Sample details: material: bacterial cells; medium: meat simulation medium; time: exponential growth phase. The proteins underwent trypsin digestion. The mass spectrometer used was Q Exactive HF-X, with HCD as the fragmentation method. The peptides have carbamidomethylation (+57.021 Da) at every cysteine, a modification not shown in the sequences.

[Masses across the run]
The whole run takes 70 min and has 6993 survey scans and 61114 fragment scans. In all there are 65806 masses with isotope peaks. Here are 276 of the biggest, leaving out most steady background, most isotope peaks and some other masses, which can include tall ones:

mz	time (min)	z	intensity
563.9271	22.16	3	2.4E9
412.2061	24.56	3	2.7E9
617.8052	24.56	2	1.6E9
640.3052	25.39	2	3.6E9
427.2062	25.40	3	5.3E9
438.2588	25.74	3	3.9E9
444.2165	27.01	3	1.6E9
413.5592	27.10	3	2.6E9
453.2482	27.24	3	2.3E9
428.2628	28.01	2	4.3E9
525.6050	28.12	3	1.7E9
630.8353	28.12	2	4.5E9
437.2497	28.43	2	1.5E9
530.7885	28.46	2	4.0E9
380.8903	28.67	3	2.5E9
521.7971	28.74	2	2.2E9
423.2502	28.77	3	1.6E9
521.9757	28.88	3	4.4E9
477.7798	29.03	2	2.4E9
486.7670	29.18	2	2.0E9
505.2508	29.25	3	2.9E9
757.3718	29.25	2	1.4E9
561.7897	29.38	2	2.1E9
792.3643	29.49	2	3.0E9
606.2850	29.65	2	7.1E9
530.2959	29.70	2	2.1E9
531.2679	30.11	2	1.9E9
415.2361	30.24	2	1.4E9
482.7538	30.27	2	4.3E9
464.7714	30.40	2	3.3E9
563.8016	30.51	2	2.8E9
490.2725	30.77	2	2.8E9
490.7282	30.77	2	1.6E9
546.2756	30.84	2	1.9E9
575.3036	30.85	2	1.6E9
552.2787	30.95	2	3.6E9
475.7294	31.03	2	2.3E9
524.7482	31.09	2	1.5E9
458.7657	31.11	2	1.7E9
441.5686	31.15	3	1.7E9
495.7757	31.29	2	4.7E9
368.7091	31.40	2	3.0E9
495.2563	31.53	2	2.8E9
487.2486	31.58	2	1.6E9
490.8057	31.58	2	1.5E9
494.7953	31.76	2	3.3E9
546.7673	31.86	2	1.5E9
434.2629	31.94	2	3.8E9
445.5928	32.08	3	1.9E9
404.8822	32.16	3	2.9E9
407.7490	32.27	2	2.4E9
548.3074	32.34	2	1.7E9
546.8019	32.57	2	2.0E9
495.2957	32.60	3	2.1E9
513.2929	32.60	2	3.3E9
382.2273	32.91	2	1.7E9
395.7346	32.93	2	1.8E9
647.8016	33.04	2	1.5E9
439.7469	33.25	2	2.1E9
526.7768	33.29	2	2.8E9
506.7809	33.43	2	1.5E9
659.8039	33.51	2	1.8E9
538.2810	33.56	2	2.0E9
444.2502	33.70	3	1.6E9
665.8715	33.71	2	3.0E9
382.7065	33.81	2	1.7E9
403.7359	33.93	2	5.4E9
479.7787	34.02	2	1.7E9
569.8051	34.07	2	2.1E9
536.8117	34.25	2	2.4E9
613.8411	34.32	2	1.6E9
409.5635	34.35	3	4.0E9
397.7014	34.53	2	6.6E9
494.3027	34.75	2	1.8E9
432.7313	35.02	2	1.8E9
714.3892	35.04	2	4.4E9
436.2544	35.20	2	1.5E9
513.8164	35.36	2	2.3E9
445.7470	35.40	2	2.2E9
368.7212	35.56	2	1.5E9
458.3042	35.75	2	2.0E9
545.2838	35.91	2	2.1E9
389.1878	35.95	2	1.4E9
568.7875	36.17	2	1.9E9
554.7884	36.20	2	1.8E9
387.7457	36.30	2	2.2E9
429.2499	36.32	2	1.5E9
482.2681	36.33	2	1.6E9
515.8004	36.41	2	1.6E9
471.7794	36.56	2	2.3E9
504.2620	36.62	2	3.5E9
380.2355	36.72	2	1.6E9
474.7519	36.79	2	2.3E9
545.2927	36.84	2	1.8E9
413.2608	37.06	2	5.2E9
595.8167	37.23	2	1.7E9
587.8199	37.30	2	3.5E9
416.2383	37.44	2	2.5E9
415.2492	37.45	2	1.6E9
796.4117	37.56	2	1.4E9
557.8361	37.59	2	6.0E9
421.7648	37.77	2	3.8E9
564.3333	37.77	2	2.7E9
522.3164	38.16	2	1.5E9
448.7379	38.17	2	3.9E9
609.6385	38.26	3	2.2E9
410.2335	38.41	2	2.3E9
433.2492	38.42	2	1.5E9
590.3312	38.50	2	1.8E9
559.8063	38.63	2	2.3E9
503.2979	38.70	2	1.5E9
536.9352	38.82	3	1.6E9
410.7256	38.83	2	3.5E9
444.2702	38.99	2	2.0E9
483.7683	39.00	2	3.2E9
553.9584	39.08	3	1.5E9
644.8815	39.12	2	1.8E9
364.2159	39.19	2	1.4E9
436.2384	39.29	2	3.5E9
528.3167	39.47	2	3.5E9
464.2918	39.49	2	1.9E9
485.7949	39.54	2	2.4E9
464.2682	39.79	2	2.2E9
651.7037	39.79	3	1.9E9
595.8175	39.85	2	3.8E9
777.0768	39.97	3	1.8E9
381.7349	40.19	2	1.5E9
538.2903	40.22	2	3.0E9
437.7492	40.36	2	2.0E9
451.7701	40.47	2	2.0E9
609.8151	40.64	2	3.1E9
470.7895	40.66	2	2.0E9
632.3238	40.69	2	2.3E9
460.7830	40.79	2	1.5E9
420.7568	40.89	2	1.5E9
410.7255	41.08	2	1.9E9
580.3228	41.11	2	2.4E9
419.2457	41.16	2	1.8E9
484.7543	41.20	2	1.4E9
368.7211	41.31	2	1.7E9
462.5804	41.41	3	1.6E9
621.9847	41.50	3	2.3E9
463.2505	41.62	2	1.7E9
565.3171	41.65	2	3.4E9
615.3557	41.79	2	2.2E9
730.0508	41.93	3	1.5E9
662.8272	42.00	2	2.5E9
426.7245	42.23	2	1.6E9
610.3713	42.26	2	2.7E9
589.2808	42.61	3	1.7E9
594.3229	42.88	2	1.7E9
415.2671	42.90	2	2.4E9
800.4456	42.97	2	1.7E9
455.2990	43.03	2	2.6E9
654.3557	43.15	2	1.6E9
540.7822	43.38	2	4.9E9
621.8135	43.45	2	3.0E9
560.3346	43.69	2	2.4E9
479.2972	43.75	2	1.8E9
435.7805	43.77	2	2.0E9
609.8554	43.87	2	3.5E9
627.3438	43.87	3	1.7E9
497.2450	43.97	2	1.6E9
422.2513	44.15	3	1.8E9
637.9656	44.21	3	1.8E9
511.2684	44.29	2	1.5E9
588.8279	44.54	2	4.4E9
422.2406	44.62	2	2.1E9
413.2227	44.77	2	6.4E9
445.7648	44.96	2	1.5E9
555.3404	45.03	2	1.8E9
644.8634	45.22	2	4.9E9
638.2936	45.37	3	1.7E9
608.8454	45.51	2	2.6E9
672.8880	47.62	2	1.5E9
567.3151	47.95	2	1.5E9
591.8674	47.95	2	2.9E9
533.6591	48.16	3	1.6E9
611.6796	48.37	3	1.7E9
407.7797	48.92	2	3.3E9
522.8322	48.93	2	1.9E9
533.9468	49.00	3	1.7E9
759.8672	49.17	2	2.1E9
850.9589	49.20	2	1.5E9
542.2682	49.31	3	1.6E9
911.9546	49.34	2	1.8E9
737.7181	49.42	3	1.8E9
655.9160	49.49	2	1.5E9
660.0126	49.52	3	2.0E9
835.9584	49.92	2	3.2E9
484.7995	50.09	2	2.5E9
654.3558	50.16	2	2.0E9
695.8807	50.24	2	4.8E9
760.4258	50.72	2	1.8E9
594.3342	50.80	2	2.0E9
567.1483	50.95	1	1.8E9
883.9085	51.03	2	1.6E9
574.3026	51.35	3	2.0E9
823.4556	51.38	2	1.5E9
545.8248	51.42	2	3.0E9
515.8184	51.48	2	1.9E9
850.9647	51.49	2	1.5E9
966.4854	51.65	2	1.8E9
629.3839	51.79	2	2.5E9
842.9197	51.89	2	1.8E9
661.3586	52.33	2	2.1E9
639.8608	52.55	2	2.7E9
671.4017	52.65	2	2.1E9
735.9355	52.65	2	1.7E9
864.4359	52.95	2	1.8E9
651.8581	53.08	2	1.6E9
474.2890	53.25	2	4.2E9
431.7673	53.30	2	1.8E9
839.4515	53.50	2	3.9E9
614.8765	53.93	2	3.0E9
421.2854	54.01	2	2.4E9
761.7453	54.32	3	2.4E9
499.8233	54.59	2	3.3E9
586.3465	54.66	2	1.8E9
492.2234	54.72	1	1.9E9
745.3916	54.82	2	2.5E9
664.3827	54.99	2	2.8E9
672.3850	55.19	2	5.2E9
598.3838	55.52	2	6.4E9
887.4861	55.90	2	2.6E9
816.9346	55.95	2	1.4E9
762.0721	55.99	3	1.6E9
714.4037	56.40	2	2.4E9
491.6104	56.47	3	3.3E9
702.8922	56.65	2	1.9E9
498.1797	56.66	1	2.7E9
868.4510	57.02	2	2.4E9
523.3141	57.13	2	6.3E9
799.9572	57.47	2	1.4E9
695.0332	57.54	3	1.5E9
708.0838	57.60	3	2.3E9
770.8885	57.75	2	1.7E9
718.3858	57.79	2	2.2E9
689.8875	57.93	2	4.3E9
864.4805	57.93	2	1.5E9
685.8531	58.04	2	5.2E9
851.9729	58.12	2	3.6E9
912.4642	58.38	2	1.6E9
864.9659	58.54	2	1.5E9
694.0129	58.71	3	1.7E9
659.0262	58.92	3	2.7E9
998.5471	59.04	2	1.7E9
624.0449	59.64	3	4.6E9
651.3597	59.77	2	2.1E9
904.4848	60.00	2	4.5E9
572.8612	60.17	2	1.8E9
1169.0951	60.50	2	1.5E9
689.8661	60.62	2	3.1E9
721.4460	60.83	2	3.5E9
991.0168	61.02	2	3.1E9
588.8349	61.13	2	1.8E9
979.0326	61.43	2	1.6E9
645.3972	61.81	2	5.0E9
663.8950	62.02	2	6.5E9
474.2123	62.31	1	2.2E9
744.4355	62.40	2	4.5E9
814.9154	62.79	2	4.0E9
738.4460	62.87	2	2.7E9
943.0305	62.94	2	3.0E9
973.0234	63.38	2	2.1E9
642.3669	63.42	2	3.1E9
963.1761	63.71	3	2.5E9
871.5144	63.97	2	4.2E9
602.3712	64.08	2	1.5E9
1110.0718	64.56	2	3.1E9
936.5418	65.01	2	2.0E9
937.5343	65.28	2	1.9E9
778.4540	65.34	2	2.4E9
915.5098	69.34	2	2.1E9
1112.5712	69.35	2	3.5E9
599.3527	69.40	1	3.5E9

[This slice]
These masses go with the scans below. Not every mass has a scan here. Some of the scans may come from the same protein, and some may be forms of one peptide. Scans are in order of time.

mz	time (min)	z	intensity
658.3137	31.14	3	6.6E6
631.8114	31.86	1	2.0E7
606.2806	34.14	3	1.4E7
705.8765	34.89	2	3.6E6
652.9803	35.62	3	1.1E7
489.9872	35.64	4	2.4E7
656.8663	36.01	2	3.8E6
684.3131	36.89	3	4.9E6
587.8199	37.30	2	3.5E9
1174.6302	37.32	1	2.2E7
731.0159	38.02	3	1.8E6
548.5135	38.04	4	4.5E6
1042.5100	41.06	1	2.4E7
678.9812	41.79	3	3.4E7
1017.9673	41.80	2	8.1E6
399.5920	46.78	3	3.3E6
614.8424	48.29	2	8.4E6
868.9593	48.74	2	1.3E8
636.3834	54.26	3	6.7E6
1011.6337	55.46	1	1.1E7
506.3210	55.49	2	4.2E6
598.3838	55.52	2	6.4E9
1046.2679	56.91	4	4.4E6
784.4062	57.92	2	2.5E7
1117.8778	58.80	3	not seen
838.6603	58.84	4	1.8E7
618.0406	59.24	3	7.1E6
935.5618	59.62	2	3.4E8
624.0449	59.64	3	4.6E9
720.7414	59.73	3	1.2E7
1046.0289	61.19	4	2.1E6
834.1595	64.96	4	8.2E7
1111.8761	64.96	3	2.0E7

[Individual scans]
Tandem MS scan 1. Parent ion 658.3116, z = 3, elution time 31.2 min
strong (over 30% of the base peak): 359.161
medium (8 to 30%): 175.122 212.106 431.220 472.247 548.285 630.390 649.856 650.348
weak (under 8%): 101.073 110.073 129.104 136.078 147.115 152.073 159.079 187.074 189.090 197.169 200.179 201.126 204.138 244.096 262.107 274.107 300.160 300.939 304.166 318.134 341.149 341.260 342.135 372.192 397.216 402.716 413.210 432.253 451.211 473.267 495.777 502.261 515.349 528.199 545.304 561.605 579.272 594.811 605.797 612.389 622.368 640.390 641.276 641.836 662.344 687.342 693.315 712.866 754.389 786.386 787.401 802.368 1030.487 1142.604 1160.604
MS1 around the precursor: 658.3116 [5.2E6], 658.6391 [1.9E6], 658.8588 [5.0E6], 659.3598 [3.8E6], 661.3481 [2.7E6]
Call: TGDQM[+15.9949]TLDGPHPGGDFRR
Conf.: probable
What each peak is: y5 (650.348); y1 (175.122); y10²⁺ (548.285); y7²⁺ (402.716); y13²⁺ (712.866); y11²⁺ (605.797); y14-CH4SO²⁺ (754.389); y7-NH3 (787.401); y14²⁺ (786.386); y12²⁺ (662.344); b2 (159.079); Imm-H (110.073); b3 (274.107); Imm-Q (101.073)

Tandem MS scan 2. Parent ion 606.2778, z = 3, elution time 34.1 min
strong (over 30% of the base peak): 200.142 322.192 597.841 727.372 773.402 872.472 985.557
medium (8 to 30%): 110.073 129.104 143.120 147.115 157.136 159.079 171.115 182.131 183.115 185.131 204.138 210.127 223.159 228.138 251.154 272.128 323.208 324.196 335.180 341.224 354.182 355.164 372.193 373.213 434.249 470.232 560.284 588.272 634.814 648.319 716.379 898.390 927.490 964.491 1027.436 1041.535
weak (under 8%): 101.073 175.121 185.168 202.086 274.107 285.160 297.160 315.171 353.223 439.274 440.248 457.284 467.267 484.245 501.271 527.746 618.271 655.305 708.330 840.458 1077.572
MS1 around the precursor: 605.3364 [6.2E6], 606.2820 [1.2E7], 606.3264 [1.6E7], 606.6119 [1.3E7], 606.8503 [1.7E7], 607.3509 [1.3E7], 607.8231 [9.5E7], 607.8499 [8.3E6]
Against scan 1, this peptide measures about 156.10 Da lighter. Shared peaks include scan 1's b2, b3 and y1. Shifted by that mass, divided by the ion's charge: that scan's y10²⁺ to 470.232 (y9²⁺ here), y11²⁺ to 527.746 (y10²⁺ here), y13²⁺ to 634.814 (y12²⁺ here), y14²⁺ to 708.330 (y13²⁺ here).
Call: TGDQM[+15.9949]TLDGPHPGGDFR
Conf.: probable
What each peak is: y2 (322.192); y6 (648.319); y9²⁺ (470.232); Imm-H (110.073); y12²⁺ (634.814); b2 (159.079); y10²⁺ (527.746); b3 (274.107); y13²⁺ (708.330); Imm-Q (101.073); y1 (175.121)

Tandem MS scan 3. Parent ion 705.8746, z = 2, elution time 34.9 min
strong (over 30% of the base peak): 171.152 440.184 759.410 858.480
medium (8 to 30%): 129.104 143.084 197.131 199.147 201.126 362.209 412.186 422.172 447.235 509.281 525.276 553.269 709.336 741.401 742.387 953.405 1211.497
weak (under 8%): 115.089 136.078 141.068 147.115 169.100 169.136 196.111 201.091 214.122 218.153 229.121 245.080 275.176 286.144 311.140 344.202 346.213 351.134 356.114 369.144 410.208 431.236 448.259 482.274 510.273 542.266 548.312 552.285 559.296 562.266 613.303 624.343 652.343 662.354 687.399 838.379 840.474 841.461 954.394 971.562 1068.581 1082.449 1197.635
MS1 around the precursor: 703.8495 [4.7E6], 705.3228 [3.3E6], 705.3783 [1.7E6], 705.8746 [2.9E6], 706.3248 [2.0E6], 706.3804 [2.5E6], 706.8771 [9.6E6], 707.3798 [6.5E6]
Call: AAAEN[-17.0265]IVPNTTGAAK
Conf.: likely
What each peak is: y8 (759.410); b5 (440.184); y9 (858.480); b2 (143.084); y1-H2O (129.104); a6 (525.276); b6 (553.269); y8-NH3 (742.387); a5 (412.186); y2-NH3 (201.126); y8-H2O (741.401); b5-H2O (422.172); internal VP (197.131); b3 (214.122); y1 (147.115); y9-NH3 (841.461); b7 (652.343); a2 (115.089); internal AE (201.091); a7 (624.343); internal AAEN[-17.0265] (369.144); y6 (548.312); y4 (346.213); y9-H2O (840.474); y2 (218.153); internal PNTTGA (542.266); y11 (1068.581); y10 (971.562); y12 (1197.635); y7 (662.354); b3-H2O (196.111); internal VP-CO (169.136)

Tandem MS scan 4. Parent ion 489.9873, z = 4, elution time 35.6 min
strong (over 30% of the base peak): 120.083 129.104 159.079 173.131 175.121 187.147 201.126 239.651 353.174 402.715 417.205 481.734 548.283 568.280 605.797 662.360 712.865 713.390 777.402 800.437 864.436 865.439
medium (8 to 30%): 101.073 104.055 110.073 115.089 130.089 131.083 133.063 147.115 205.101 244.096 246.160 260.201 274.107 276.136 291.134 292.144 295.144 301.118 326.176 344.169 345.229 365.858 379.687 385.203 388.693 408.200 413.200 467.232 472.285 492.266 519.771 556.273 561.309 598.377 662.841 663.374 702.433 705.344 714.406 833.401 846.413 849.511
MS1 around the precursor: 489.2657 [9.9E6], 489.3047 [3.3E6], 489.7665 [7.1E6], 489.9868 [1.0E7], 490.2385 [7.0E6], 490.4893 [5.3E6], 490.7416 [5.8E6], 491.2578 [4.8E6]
Relative to scan 1, the neutral mass is about 15.99 Da lighter. Shared peaks include that scan's b2, b3, y1, y7²⁺, y10²⁺, y11²⁺ and y13²⁺.
Call: TGDQMTLDGPHPGGDFRR
Conf.: confident
What each peak is: y10²⁺ (548.283); y3²⁺ (239.651); Imm-F (120.083); y1 (175.121); y11²⁺ (605.797); y7²⁺ (402.715); b2 (159.079); y13²⁺ (712.865); Imm-H (110.073); a2 (131.083); Imm-Q (101.073); b3 (274.107); y10³⁺ (365.858); Imm-M (104.055); internal GPH (292.144); internal GDQ (301.118); y9²⁺ (519.771)

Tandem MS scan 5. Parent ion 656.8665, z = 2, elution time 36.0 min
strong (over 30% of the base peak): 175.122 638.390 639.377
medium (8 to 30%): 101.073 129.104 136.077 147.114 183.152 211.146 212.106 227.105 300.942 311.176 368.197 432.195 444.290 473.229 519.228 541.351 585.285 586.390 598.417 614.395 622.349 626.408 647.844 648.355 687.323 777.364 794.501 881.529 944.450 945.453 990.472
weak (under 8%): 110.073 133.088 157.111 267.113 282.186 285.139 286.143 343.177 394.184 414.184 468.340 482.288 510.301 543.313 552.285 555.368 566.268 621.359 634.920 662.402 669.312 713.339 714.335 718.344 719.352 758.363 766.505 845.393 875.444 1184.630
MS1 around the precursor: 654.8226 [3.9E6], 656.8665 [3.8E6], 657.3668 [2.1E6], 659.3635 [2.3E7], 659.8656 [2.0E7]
Call: RVVISAPASGD[-18.0106]MK
Conf.: likely
What each peak is: b6 (626.408); y7 (687.323); y1-H2O (129.104); prec-NH3²⁺ (648.355); y5 (519.228); y4 (432.195); b8 (794.501); y1 (147.114); b9 (881.529); b4 (468.340); y9 (845.393); y7-H2O (669.312); a8 (766.505); y4-H2O (414.184); b5 (555.368); y8 (758.363)

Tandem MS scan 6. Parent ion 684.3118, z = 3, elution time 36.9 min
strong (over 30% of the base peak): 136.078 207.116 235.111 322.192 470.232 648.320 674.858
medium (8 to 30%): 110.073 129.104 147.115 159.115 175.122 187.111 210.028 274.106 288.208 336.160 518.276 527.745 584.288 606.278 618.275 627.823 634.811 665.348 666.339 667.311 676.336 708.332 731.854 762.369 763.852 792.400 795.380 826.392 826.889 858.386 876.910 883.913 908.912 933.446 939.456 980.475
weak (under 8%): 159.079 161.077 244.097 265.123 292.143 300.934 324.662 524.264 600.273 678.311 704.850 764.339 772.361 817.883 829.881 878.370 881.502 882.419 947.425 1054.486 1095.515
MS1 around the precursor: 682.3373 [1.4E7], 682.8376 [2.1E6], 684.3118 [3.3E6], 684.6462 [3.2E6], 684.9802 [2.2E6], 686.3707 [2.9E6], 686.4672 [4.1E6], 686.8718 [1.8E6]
Against scan 2, this peptide measures about 234.10 Da heavier. Recurring here: that scan's y1, y2, y6, y9²⁺, y10²⁺, y12²⁺ and y13²⁺.
Call: AYTGDQM[+15.9949]TLDGPHPGGDFR
Conf.: confident
What each peak is: y2 (322.192); a2 (207.116); y6 (648.320); Imm-Y (136.078); b2 (235.111); y9²⁺ (470.232); y9 (939.456); y12²⁺ (634.811); y16²⁺ (858.386); y17²⁺ (908.912); y13²⁺ (708.332); b9-CH4SO (933.446); y1 (175.122); y17-CH4SO²⁺ (876.910); Imm-H (110.073); y17³⁺ (606.278); b3 (336.160); y16-CH4SO²⁺ 13C (826.889); y10²⁺ (527.745); internal TGD (274.106); y14-NH3²⁺ (763.852); y16-CH4SO²⁺ (826.392); y13-CH4SO²⁺ (676.336); y11²⁺ (584.288); y10 (1054.486); y14²⁺ (772.361); prec-H2O³⁺ (678.311); internal YT (265.123); y15²⁺ (829.881); internal GPH (292.143); y6²⁺ (324.662); internal DQ (244.097); internal TG (159.079)

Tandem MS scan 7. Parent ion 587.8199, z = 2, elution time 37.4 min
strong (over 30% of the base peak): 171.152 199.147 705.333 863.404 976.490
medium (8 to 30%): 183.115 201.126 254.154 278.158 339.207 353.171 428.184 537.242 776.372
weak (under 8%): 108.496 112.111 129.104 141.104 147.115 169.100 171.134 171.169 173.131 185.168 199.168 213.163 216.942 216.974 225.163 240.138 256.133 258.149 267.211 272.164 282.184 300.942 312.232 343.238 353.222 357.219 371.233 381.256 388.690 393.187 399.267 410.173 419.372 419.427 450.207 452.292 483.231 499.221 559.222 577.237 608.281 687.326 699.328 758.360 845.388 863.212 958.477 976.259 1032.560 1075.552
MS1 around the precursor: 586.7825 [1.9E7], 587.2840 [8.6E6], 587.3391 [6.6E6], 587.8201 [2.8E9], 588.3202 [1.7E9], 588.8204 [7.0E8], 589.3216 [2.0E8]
Call: VVISAPASGDMK
Conf.: confident
What each peak is: y7 (705.333); a2 (171.152); b2 (199.147); y9 (863.404); y10 (976.490); y8 (776.372); internal PASGD (428.184); y5 (537.242); y7²⁺ (353.171); internal ISA-H2O (254.154); y2 (278.158); internal IS-H2O (183.115); internal IS (201.126); b3 (312.232); y4 (450.207); y7-H2O (687.326); y6 (608.281); internal VI-CO (185.168); internal APA (240.138); b4-H2O (381.256); y8²⁺ (388.690); internal IS-CO (173.131); internal VI (213.163); internal AP (169.100); y10-H2O (958.477); b5-H2O (452.292); y11 (1075.552); internal VISA (371.233); y9-H2O (845.388); y3 (393.187); y1 (147.115); internal SAP (256.133); b4 (399.267); internal ISA (272.164); y1-H2O (129.104); internal AP-CO (141.104); y8-H2O (758.360)

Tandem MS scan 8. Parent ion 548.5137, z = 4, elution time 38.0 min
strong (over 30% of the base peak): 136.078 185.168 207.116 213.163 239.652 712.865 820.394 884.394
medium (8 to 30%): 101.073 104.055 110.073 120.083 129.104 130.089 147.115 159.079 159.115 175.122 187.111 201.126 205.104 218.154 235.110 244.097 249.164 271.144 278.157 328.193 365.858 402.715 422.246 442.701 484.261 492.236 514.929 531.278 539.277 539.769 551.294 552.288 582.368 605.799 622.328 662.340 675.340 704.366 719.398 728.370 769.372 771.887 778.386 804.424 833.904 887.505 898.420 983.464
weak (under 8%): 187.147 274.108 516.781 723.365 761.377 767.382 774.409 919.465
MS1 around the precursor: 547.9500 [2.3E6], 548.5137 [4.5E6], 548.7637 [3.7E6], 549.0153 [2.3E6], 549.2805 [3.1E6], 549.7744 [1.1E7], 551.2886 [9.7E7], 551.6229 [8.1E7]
Against scan 4, this peptide measures about 234.11 Da heavier. Recurring here: that scan's y1, y3²⁺, y7²⁺, y10³⁺, y11²⁺ and y13²⁺.
Call: AYTGDQMTLDGPHPGGDFRR
Conf.: probable
What each peak is: Imm-Y (136.078); a2 (207.116); y3²⁺ (239.652); y13²⁺ (712.865); Imm-M (104.055); y11²⁺ (605.799); y1 (175.122); b2 (235.110); y14²⁺ (778.386); y7²⁺ (402.715); y12²⁺ (662.340); Imm-F (120.083); Imm-H (110.073); Imm-Q (101.073); y10³⁺ (365.858); y10-NH3²⁺ (539.769); y10-H2O²⁺ (539.277); y7 (804.424); y15-NH3²⁺ (833.904); internal TGD (274.108)

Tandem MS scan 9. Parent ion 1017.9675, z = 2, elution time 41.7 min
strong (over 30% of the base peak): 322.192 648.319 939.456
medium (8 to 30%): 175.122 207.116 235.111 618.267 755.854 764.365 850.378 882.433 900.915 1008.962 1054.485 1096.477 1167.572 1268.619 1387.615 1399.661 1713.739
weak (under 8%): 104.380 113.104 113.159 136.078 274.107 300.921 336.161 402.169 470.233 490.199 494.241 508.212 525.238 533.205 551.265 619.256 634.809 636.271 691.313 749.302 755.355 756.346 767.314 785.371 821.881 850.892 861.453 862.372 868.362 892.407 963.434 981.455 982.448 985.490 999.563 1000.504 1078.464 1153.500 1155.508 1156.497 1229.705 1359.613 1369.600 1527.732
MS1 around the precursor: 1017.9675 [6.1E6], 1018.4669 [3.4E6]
Against scan 6, the neutral mass is about 15.99 Da lighter. Shared peaks include scan 6's b3, y1, y2, y6, y9, y9²⁺, y10 and y12²⁺. Shifted by that mass, divided by the ion's charge: scan 6's y14²⁺ to 764.365, y15²⁺ to 821.881, y17²⁺ to 900.915.
Call: AYTGDQMTLDGPHPGGDFR
Conf.: confident
What each peak is: y9 (939.456); y2 (322.192); y6 (648.319); b13 (1387.615); prec-H2O²⁺ (1008.962); y10 (1054.485); y17²⁺ (900.915); y12 (1268.619); y14²⁺ (764.365); b17 (1713.739); b10 (1096.477); y11 (1167.572); y8 (882.433); y14-NH3²⁺ (755.854); b2 (235.111); a2 (207.116); y13 (1399.661); y1 (175.122); b7 (767.314); b6 (636.271); y5 (551.265); b10-H2O (1078.464); internal TGDQ (402.169); a13 (1359.613); Imm-Y (136.078); internal TGD (274.107); b3 (336.161); b5 (508.212); b8 (868.362); y4 (494.241); b5-H2O (490.199); y15²⁺ (821.881); b7-H2O (749.302); b9-H2O (963.434); y14-H2O²⁺ (755.355); y17-NH3²⁺ (892.407); b11 (1153.500); b13-H2O (1369.600); y18²⁺ (982.448); y14 (1527.732); y12²⁺ (634.809); b9 (981.455); y9²⁺ (470.233)

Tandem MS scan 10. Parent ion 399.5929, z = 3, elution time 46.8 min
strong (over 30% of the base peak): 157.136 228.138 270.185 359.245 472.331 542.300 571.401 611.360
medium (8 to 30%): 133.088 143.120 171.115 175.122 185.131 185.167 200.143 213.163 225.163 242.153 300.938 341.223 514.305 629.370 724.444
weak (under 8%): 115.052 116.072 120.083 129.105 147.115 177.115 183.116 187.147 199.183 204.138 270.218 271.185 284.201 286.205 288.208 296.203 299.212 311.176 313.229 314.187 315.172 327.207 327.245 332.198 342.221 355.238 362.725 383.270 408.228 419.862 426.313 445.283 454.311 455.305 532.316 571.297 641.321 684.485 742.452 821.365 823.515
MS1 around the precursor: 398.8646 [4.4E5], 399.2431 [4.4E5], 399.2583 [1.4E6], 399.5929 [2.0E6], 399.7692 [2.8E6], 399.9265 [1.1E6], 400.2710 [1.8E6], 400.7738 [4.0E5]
Call: AIGLVLPSLQGK as its M+1 isotope
Conf.: confident
What each peak is: a2 (157.136); internal GLV (270.185); y6-H2O (611.360); y5-H2O (514.305); y6 (629.370); b2 (185.131); y7-H2O (724.444); b3 (242.153); y7 (742.452); b4 (355.238); y2 (204.138); internal IGL (284.201); y1-H2O (129.105); a4 (327.245); y5 (532.316); y4 (445.283); b5 (454.311); y3 (332.198); internal IGLV (383.270); y3-NH3 (315.172); y3-H2O (314.187); y7-H2O²⁺ (362.725); y8-H2O (823.515); a5 (426.313); y1 (147.115)

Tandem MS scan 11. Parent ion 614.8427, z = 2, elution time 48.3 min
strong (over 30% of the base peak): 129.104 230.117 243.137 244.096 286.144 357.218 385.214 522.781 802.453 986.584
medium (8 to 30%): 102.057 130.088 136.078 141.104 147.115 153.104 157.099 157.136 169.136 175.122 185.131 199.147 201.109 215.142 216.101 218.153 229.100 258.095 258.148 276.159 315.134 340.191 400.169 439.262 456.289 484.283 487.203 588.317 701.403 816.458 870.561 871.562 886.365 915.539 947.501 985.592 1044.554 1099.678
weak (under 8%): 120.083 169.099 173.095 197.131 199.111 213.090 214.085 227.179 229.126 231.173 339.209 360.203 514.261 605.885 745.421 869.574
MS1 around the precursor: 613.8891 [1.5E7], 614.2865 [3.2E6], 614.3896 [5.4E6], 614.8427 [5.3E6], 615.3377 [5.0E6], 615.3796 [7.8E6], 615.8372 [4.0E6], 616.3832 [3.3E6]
Call: LAPMAQVLEEK
Conf.: confident
What each peak is: y1-H2O (129.104); y9²⁺ (522.781); y7 (816.458); y1 (147.115); y8 (947.501); a2 (157.136); y9 (1044.554); y2 (276.159); y2-H2O (258.148); y1-NH3 (130.088); Imm-E (102.057); b2 (185.131); y6 (745.421)

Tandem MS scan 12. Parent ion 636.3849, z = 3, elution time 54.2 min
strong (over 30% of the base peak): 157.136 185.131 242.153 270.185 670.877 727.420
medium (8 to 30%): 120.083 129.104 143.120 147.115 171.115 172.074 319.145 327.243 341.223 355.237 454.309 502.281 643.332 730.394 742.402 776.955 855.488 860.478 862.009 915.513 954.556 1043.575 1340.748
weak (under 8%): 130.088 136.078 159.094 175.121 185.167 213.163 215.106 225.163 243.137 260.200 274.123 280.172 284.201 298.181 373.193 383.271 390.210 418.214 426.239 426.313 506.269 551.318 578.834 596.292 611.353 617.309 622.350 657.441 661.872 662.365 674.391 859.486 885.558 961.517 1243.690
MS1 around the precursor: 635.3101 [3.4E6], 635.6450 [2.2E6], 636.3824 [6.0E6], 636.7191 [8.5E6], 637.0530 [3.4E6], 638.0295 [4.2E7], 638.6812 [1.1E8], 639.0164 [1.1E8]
Call: AIGLVLPSLQGKLDGAAQR
Conf.: confident
What each peak is: y13²⁺ (670.877); a2 (157.136); y14²⁺ (727.420); b3 (242.153); internal GLV (270.185); b2 (185.131); y13 (1340.748); y17²⁺ (862.009); y15²⁺ (776.955); y5 (502.281); y9 (915.513); a4 (327.243); b4 (355.237); y7 (730.394); internal IG (171.115); b5 (454.309); internal IG-CO (143.120); y10 (1043.575); internal LV-CO (185.167); y12²⁺ (622.350); internal IGLV (383.271); y11²⁺ (578.834); internal LV (213.163); y6 (617.309); internal PSLQ (426.239); a5 (426.313); y13-NH3²⁺ (662.365); y1 (175.121); internal LPS (298.181); internal IGL (284.201); y12 (1243.690); y13-H2O²⁺ (661.872); internal LPS-H2O (280.172)

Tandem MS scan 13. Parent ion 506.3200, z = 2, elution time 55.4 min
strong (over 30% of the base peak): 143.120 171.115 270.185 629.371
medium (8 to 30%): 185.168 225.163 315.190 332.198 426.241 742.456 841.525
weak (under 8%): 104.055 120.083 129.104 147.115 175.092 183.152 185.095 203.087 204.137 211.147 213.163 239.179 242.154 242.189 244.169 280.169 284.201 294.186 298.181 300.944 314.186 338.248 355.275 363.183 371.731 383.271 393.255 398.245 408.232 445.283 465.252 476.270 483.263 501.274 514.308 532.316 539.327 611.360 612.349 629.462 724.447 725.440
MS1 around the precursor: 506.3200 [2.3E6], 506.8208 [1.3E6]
Call: GLVLPSLQGK
Conf.: confident
What each peak is: y6 (629.371); b3 (270.185); b2 (171.115); a2 (143.120); y7 (742.456); y6²⁺ (315.190); internal LV-CO (185.168); internal PSLQ (426.241); y3 (332.198); y8 (841.525); y5 (532.316); y4 (445.283); internal LV (213.163); y6-H2O (611.360); y3-H2O (314.186); y2 (204.137); y6-NH3 (612.349); internal LPS (298.181); y7²⁺ (371.731); internal LPS-H2O (280.169); b4 (383.271); a4 (355.275); internal PS (185.095); y7-H2O (724.447); y1-H2O (129.104); internal PSLQG (483.263); internal LQ (242.154); y1 (147.115); internal LP-CO (183.152); y5-H2O (514.308); a3 (242.189); internal LP (211.147)

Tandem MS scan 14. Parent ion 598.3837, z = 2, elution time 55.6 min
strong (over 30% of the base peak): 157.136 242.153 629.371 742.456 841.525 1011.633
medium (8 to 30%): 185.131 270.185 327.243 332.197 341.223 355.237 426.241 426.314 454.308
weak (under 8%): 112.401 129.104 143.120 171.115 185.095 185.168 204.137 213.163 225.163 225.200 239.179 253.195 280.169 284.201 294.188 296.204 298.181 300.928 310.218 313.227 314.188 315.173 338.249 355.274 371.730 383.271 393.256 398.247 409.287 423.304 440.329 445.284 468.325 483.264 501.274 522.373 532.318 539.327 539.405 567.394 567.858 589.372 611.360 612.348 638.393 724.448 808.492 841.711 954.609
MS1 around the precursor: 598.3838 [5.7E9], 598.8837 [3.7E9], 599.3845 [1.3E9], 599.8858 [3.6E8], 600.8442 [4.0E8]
Compared with scan 13, the neutral mass is about 184.13 Da heavier. The two peak together, so the shorter may have broken off the longer in the ion source. Shared peaks include scan 13's y2, y3, y4, y5, y6, y7, y7²⁺ and y8. Moved by the same mass: that scan's b2 to 355.237 (b4 here), b3 to 454.308 (b5 here), b4 to 567.394 (b6 here).
Call: AIGLVLPSLQGK
Conf.: confident
What each peak is: y6 (629.371); a2 (157.136); y7 (742.456); b3 (242.153); y10 (1011.633); y8 (841.525); b2 (185.131); a4 (327.243); internal GLV (270.185); b4 (355.237); internal PSLQ (426.241); b5 (454.308); y3 (332.197); a5 (426.314); internal IG-CO (143.120); internal IGLV (383.271); internal IG (171.115); y4 (445.284); internal IGL (284.201); y6-H2O (611.360); y2 (204.137); y5 (532.318); internal LV (213.163); y3-H2O (314.188); y9 (954.609); y3-NH3 (315.173); internal LPS-H2O (280.169); y7-H2O (724.448); internal VLP (310.218); internal LV-CO (185.168); y6-NH3 (612.348); internal LPS (298.181); internal PS (185.095); internal LVLP (423.304); internal PSLQG (483.264); b6 (567.394); y7²⁺ (371.730); prec-H2O²⁺ (589.372); y1-H2O (129.104)

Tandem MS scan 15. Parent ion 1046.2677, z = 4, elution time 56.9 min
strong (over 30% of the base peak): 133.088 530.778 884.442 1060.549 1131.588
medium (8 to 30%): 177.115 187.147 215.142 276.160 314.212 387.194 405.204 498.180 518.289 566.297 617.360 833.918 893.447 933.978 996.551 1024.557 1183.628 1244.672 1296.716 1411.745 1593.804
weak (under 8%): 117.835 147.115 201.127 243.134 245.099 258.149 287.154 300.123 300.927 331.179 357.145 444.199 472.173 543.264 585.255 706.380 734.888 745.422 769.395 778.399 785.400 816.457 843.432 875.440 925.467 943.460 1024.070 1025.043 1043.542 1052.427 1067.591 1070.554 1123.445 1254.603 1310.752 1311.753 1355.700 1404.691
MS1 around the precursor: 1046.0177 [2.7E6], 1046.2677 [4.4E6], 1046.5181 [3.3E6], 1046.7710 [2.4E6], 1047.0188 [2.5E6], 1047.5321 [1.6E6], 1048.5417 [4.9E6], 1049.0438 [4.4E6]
Call: TIVYNVNHEILDGSETVISGASCTTNCLAPM[+15.9949]AQVLEEK as its M+2 isotope
Conf.: probable
Next best: TIVYNVNHEILDGSETVISGASCTTN[+0.9840]CLAPM[+15.9949]AQVLEEK as its M+1 isotope - unlikely
Either deamidation, or the instrument picked a heavier isotope.
What each peak is, taking the likeliest candidate: y9 (1060.549); y9²⁺ (530.778); y10 (1131.588); b16-H2O²⁺ (884.442); y9-CH4SO (996.551); b10 (1183.628); y4 (518.289); b2 (215.142); a2 (187.147); b17-H2O²⁺ (933.978); b11 (1296.716); y2 (276.160); y3 (405.204); b16²⁺ (893.447); b3 (314.212); y11 (1244.672); y10²⁺ (566.297); y5 (617.360); b12 (1411.745); b15-H2O²⁺ (833.918); y3-H2O (387.194); y7 (816.457); y1 (147.115); y2-H2O (258.149); y10-CH4SO (1067.591); internal PM[+15.9949]AQV (543.264); b14-H2O²⁺ (769.395); b14²⁺ (778.399); internal PM[+15.9949]AQ (444.199); internal TV (201.127); y6 (745.422); b13²⁺ (734.888); b12²⁺ (706.380); internal PM[+15.9949] (245.099)

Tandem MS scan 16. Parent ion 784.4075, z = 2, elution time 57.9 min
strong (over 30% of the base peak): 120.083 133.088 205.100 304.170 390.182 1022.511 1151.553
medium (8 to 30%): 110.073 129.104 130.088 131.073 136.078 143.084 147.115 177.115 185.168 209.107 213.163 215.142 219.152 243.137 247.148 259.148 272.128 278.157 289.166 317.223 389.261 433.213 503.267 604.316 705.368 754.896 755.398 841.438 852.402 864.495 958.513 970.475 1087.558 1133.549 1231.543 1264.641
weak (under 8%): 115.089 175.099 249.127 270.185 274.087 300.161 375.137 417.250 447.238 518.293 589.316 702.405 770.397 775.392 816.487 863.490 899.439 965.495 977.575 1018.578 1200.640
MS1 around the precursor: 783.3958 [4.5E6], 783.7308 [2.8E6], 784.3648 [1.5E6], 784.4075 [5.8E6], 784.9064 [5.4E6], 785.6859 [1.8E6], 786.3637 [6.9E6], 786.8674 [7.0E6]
Call: FGVIEGLM[+15.9949]TTIHAY
Conf.: confident
What each peak is: b3 (304.170); b2 (205.100); Imm-F (120.083); y9 (1022.511); y10 (1151.553); y3 (390.182); internal IE (243.137); internal VI-CO (185.168); y7 (852.402); y11 (1264.641); y9-CH4SO (958.513); y10-CH4SO (1087.558); y6 (705.368); internal TI (215.142); y10-H2O (1133.549); Imm-Y (136.078); internal HA (209.107); y5 (604.316); internal VI (213.163); Imm-H (110.073); y4 (503.267); internal IEG (300.161); y8 (965.495); y11-CH4SO (1200.640); internal GVI (270.185); prec-H2O²⁺ (775.392)

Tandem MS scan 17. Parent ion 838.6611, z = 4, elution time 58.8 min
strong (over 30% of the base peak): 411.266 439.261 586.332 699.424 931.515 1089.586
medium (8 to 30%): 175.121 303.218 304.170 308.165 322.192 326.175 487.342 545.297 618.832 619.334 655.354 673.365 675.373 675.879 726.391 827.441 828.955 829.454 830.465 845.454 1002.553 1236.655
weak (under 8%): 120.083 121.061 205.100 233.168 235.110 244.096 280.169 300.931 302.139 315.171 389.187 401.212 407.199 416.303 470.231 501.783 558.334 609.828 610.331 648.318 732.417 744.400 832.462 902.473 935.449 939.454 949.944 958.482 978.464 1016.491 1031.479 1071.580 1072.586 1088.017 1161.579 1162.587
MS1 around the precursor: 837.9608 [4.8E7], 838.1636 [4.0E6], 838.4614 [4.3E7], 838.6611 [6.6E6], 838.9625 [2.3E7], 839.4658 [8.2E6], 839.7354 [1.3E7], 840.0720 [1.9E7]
Call: FGVIEGLMTTIHAYTGDQM[+15.9949]TLDGPHPGGDFR as its M+2 isotope
Conf.: possible
Next best: FGVIEGLM[+15.9949]TTIHAYTGDQMTLDGPHPGGDFR as its M+2 isotope - unlikely
Positional isomers that this scan does not fully resolve.
What each peak is, taking the likeliest candidate: y1 (175.121); y2 (322.192); b3 (304.170); Imm-F (120.083); b2 (205.100); y9²⁺ (470.231); y6 (648.318); y27³⁺ (978.464); y26³⁺ (935.449); y9 (939.454)

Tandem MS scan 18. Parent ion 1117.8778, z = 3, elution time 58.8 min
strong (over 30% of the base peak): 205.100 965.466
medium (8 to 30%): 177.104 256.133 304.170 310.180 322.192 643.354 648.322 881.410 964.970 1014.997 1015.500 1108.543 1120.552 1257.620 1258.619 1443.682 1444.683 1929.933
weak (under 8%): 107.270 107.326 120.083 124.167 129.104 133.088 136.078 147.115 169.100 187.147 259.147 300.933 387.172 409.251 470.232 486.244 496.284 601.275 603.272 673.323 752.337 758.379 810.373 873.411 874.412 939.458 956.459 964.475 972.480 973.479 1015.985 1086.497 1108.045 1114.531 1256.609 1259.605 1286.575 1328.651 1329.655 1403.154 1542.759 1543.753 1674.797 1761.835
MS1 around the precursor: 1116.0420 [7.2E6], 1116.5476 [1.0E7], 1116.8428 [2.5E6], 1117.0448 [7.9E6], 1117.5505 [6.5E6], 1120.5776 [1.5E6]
Call: FGVIEGLM[+15.9949]TTIHAYTGDQMTLDGPHPGGDFR as its M+2 isotope
Conf.: possible
What each peak is: b2 (205.100); b3 (304.170); y2 (322.192); a2 (177.104); y6 (648.322); y9²⁺ (470.232); y9 (939.458); Imm-F (120.083); Imm-Y (136.078); y20²⁺ (1086.497)

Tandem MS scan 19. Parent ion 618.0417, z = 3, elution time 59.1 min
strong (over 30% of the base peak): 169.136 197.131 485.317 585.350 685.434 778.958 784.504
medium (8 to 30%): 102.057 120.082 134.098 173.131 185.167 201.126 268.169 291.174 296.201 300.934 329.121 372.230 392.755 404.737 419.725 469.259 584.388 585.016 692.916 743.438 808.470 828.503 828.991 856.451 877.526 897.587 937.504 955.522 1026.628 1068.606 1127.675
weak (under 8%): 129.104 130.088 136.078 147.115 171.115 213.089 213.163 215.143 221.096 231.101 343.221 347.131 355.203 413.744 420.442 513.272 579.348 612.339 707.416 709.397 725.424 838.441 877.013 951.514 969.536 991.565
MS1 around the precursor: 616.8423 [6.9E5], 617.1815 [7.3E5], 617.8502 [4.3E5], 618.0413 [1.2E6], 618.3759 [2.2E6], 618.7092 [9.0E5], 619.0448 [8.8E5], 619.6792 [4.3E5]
Call: VPVATGSLTELVTVLD[-18.0106]KK
Conf.: probable
What each peak is: y6 (685.434); y7 (784.504); a2 (169.136); b2 (197.131); y15²⁺ (778.958); y4 (485.317); y17³⁺ 13C (585.350); y5 (584.388); b10 (955.522); y17³⁺ (585.016); y8 (897.587); y14²⁺ (743.438); Imm-E (102.057); y16²⁺ (828.503); y3 (372.230); internal PVA (268.169); b11 (1068.606); b9-H2O (808.470); y13²⁺ (692.916); y10 (1127.675); b10-H2O (937.504); internal SL-CO (173.131); y7²⁺ (392.755); internal LV-CO (185.167); b3 (296.201); y9 (1026.628); internal SL (201.126); y17²⁺ (877.013); y6²⁺ (343.221); internal TE (231.101); b7 (612.339); b8-H2O (707.416); y3-NH3 (355.203); y1 (147.115); internal LV (213.163); internal TE-H2O (213.089); internal VA (171.115); y1-H2O (129.104); internal LT (215.143); y1-NH3 (130.088); b8 (725.424); internal PVATGS (513.272)

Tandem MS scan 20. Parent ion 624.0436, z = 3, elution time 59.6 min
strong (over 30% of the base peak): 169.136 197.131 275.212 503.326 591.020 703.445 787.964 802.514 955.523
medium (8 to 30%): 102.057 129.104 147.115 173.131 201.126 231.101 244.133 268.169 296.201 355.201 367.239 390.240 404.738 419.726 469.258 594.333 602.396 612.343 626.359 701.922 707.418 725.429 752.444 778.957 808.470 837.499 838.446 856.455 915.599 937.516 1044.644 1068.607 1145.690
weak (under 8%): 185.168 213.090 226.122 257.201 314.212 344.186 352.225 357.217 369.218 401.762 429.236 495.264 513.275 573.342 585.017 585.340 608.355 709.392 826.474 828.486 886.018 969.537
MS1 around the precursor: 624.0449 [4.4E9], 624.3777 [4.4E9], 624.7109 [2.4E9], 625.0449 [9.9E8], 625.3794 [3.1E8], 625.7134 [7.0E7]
Against scan 19, this peptide measures about 18.01 Da heavier. Recurring here: that scan's b2, b3, b7, b8, b10, b11 and y1. Moved by the same mass, divided by the ion's charge: that scan's y3 to 390.240, y4 to 503.326, y5 to 602.396, y6 to 703.445, y6²⁺ to 352.225.
Call: VPVATGSLTELVTVLDKK
Conf.: confident
What each peak is: y6 (703.445); a2 (169.136); b2 (197.131); y7 (802.514); y2 (275.212); y15²⁺ (787.964); y4 (503.326); y17³⁺ (591.020); b10 (955.523); y1-H2O (129.104); y8 (915.599); y5 (602.396); y9 (1044.644); Imm-E (102.057); y10 (1145.690); y14²⁺ (752.444); internal PVA (268.169); y3 (390.240); y16²⁺ (837.499); internal SL (201.126); b9-H2O (808.470); y13²⁺ (701.922); y1 (147.115); b10-H2O (937.516); internal DK (244.133); internal SL-CO (173.131); b3 (296.201); b7 (612.343); b11 (1068.607); internal TE (231.101); y15-H2O²⁺ (778.957); b8-H2O (707.418); b8 (725.429); b4 (367.239); b7-H2O (594.333); internal PVATGS (513.275); y2-H2O (257.201); y17²⁺ (886.018); internal LDK (357.217); y7²⁺ (401.762); internal PVAT (369.218); y6²⁺ (352.225); internal TE-H2O (213.090); y16-H2O²⁺ (828.486); internal LVT (314.212); internal LTE (344.186); b9 (826.474)

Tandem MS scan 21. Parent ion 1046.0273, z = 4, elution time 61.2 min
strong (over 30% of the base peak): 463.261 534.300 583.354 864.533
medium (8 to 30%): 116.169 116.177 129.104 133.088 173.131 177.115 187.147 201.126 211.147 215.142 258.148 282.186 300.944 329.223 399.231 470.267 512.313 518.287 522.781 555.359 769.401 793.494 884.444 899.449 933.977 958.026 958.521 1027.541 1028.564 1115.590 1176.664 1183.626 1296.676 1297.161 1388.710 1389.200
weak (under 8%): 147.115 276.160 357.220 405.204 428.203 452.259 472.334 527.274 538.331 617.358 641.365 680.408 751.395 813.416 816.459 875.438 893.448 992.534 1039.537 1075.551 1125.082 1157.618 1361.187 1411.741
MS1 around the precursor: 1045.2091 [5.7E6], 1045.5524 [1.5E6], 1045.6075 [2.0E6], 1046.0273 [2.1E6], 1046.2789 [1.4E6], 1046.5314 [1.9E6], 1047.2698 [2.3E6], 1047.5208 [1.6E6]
Call: TIVYNVNHEILDGSETVISGASCTTNCLAPM[+15.9949]AQVLEEK as its M+1 isotope
Conf.: likely
Next best: TIVYNVNH[+15.9949]EILDGSETVISGASCTTNCLAPMAQVLEEK as its M+1 isotope - unlikely; TIVYNVNHEILDGSETVISGASCTTN[+0.9840]CLAPM[+15.9949]AQVLEEK - unlikely
What each peak is, taking the likeliest candidate: y2-H2O (258.148); internal QVLE (470.267); b16-H2O²⁺ (884.444); internal ILDG (399.231); b14-H2O²⁺ (769.401); b17-H2O²⁺ (933.977); y4 (518.287); y1-H2O (129.104); b10 (1183.626); internal LAP (282.186); b2 (215.142); a2 (187.147); b16²⁺ (893.448); b12 (1411.741); y7 (816.459); y3 (405.204); y5 (617.358); internal VISG (357.220); y2 (276.160); y1 (147.115)

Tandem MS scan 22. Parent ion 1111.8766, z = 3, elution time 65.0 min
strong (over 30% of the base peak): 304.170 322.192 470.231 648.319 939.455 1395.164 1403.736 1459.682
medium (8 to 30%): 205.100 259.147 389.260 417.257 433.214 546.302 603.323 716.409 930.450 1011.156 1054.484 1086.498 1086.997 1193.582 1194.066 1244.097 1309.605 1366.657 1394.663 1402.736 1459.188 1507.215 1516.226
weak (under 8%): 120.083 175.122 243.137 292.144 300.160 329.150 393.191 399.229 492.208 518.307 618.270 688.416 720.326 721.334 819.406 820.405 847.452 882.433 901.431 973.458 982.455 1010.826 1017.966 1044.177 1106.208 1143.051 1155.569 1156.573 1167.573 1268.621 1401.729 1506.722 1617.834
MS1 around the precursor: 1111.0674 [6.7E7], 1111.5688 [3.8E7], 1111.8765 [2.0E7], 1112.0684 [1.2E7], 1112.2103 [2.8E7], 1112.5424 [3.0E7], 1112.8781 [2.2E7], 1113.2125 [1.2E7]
Compared with scan 9, the neutral mass is about 1298.69 Da heavier. Recurring here: scan 9's y6, y8, y9, y9²⁺, y10, y11, y12 and y18²⁺.
Call: FGVIEGLMTTIHAYTGDQMTLDGPHPGGDFR
Conf.: confident
What each peak is: y2 (322.192); b3 (304.170); y9 (939.455); y6 (648.319); y26²⁺ 13C (1395.164); y9²⁺ (470.231); y27²⁺ 13C (1459.682); b2 (205.100); y20²⁺ 13C (1086.997); y26²⁺ (1394.663); y24²⁺ (1309.605); y20²⁺ (1086.498); y28-NH3²⁺ (1507.215); a4 (389.260); y23²⁺ (1244.097); y28³⁺ 13C (1011.156); y27²⁺ (1459.188); y10 (1054.484); b6 (603.323); b4 (417.257); b7 (716.409); b5 (546.302); y7²⁺ (393.191); Imm-F (120.083); internal IEG (300.160); a7 (688.416); internal IE (243.137); y19²⁺ (1017.966); y8 (882.433); b29²⁺ (1506.722); prec-NH3³⁺ (1106.208); a5 (518.307); y28³⁺ (1010.826); internal GVIE (399.229); y18²⁺ (982.455); b8 (847.452); y1 (175.122); y11 (1167.573); y12 (1268.621); internal GPH (292.144)

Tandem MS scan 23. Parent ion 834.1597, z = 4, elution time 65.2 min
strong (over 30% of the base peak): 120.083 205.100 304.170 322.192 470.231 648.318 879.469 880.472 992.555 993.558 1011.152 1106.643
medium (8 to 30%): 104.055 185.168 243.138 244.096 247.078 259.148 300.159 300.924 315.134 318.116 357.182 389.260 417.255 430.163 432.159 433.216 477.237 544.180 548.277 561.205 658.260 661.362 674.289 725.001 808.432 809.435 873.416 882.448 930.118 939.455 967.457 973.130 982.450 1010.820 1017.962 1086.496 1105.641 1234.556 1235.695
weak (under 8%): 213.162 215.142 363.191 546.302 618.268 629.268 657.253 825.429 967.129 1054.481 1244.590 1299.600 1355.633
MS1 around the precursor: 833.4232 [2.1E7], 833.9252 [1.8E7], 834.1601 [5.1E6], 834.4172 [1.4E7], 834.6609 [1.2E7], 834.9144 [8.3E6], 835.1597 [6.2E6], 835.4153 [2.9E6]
The same neutral mass as scan 22, at another charge and at about the same time. Recurring here: that scan's y6, y9, y9²⁺, y10, y18²⁺, y19²⁺, y20²⁺ and y28³⁺.
Call: FGVIEGLMTTIHAYTGDQMTLDGPHPGGDFR
Conf.: probable
What each peak is: y2 (322.192); b3 (304.170); b2 (205.100); y6 (648.318); y9²⁺ (470.231); Imm-F (120.083); y28³⁺ 13C (1011.152); y9 (939.455); y26³⁺ (930.118); y27³⁺ (973.130); y20²⁺ (1086.496); a4 (389.260); y19²⁺ (1017.962); y28³⁺ (1010.820); internal IEG (300.159); Imm-M (104.055); y18²⁺ (982.450); y24³⁺ (873.416); b4 (417.255); y10 (1054.481); b5 (546.302)
Probably mixed in: MDANEIIAFIANSEK (2+), giving b2 (247.078); b3 (318.116); y3 (363.191); b4 (432.159); y4 (477.237); y5 (548.277); b5 (561.205); y6 (661.362); b6 (674.289); y7 (808.432); y8 (879.469); y9 (992.555); y10 (1105.641)

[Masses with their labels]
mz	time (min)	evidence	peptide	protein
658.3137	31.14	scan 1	TGDQM[+15.9949]TLDGPHPGGDFRR	gap
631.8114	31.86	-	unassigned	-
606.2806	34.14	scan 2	TGDQM[+15.9949]TLDGPHPGGDFR	gap
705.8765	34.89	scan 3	AAAEN[-17.0265]IVPNTTGAAK (uncertain)	gap, if the peptide is right
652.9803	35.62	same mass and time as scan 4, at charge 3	TGDQMTLDGPHPGGDFRR	gap
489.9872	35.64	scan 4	TGDQMTLDGPHPGGDFRR	gap
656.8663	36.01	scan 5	RVVISAPASGD[-18.0106]MK (uncertain)	gap, if the peptide is right
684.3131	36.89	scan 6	AYTGDQM[+15.9949]TLDGPHPGGDFR	gap
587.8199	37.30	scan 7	VVISAPASGDMK	gap
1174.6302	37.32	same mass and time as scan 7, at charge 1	VVISAPASGDMK	gap
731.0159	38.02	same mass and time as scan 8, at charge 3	AYTGDQMTLDGPHPGGDFRR	gap
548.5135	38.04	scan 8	AYTGDQMTLDGPHPGGDFRR	gap
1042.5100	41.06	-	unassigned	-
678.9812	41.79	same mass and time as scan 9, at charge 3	AYTGDQMTLDGPHPGGDFR	gap
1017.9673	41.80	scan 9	AYTGDQMTLDGPHPGGDFR	gap
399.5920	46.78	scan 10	AIGLVLPSLQGK as its M+1 isotope	gap
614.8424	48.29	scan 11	LAPMAQVLEEK	gap
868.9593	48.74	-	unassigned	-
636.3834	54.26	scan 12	AIGLVLPSLQGKLDGAAQR	gap
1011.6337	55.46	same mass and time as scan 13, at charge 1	GLVLPSLQGK	gap
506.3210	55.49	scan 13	GLVLPSLQGK	gap
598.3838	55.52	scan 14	AIGLVLPSLQGK	gap
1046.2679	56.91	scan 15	TIVYNVNHEILDGSETVISGASCTTNCLAPM[+15.9949]AQVLEEK as its M+2 isotope	gap
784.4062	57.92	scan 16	FGVIEGLM[+15.9949]TTIHAY	gap
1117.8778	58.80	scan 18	FGVIEGLM[+15.9949]TTIHAYTGDQMTLDGPHPGGDFR as its M+2 isotope (uncertain)	gap, if the peptide is right
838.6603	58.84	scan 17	FGVIEGLMTTIHAYTGDQM[+15.9949]TLDGPHPGGDFR as its M+2 isotope (site uncertain)	gap
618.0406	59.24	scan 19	VPVATGSLTELVTVLD[-18.0106]KK	gap
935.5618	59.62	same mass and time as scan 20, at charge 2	VPVATGSLTELVTVLDKK	gap
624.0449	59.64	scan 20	VPVATGSLTELVTVLDKK	gap
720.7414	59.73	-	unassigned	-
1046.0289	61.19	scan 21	TIVYNVNHEILDGSETVISGASCTTNCLAPM[+15.9949]AQVLEEK as its M+1 isotope (modification uncertain)	gap
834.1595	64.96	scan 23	FGVIEGLMTTIHAYTGDQMTLDGPHPGGDFR	gap
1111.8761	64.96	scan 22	FGVIEGLMTTIHAYTGDQMTLDGPHPGGDFR	gap

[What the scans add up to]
- Scans 1, 2, 4, 6, 7, 8, 9, 10, 11, 12, 13, 14, 15, 16, 17, 19, 20, 21, 22 and 23: 13 peptides of Glyceraldehyde-3-phosphate dehydrogenase (gap, A0A2R7ZY66). These scans cover residues 117-198 and 216-252 of its 334 residues. Scans 3, 5 and 18 may belong here too.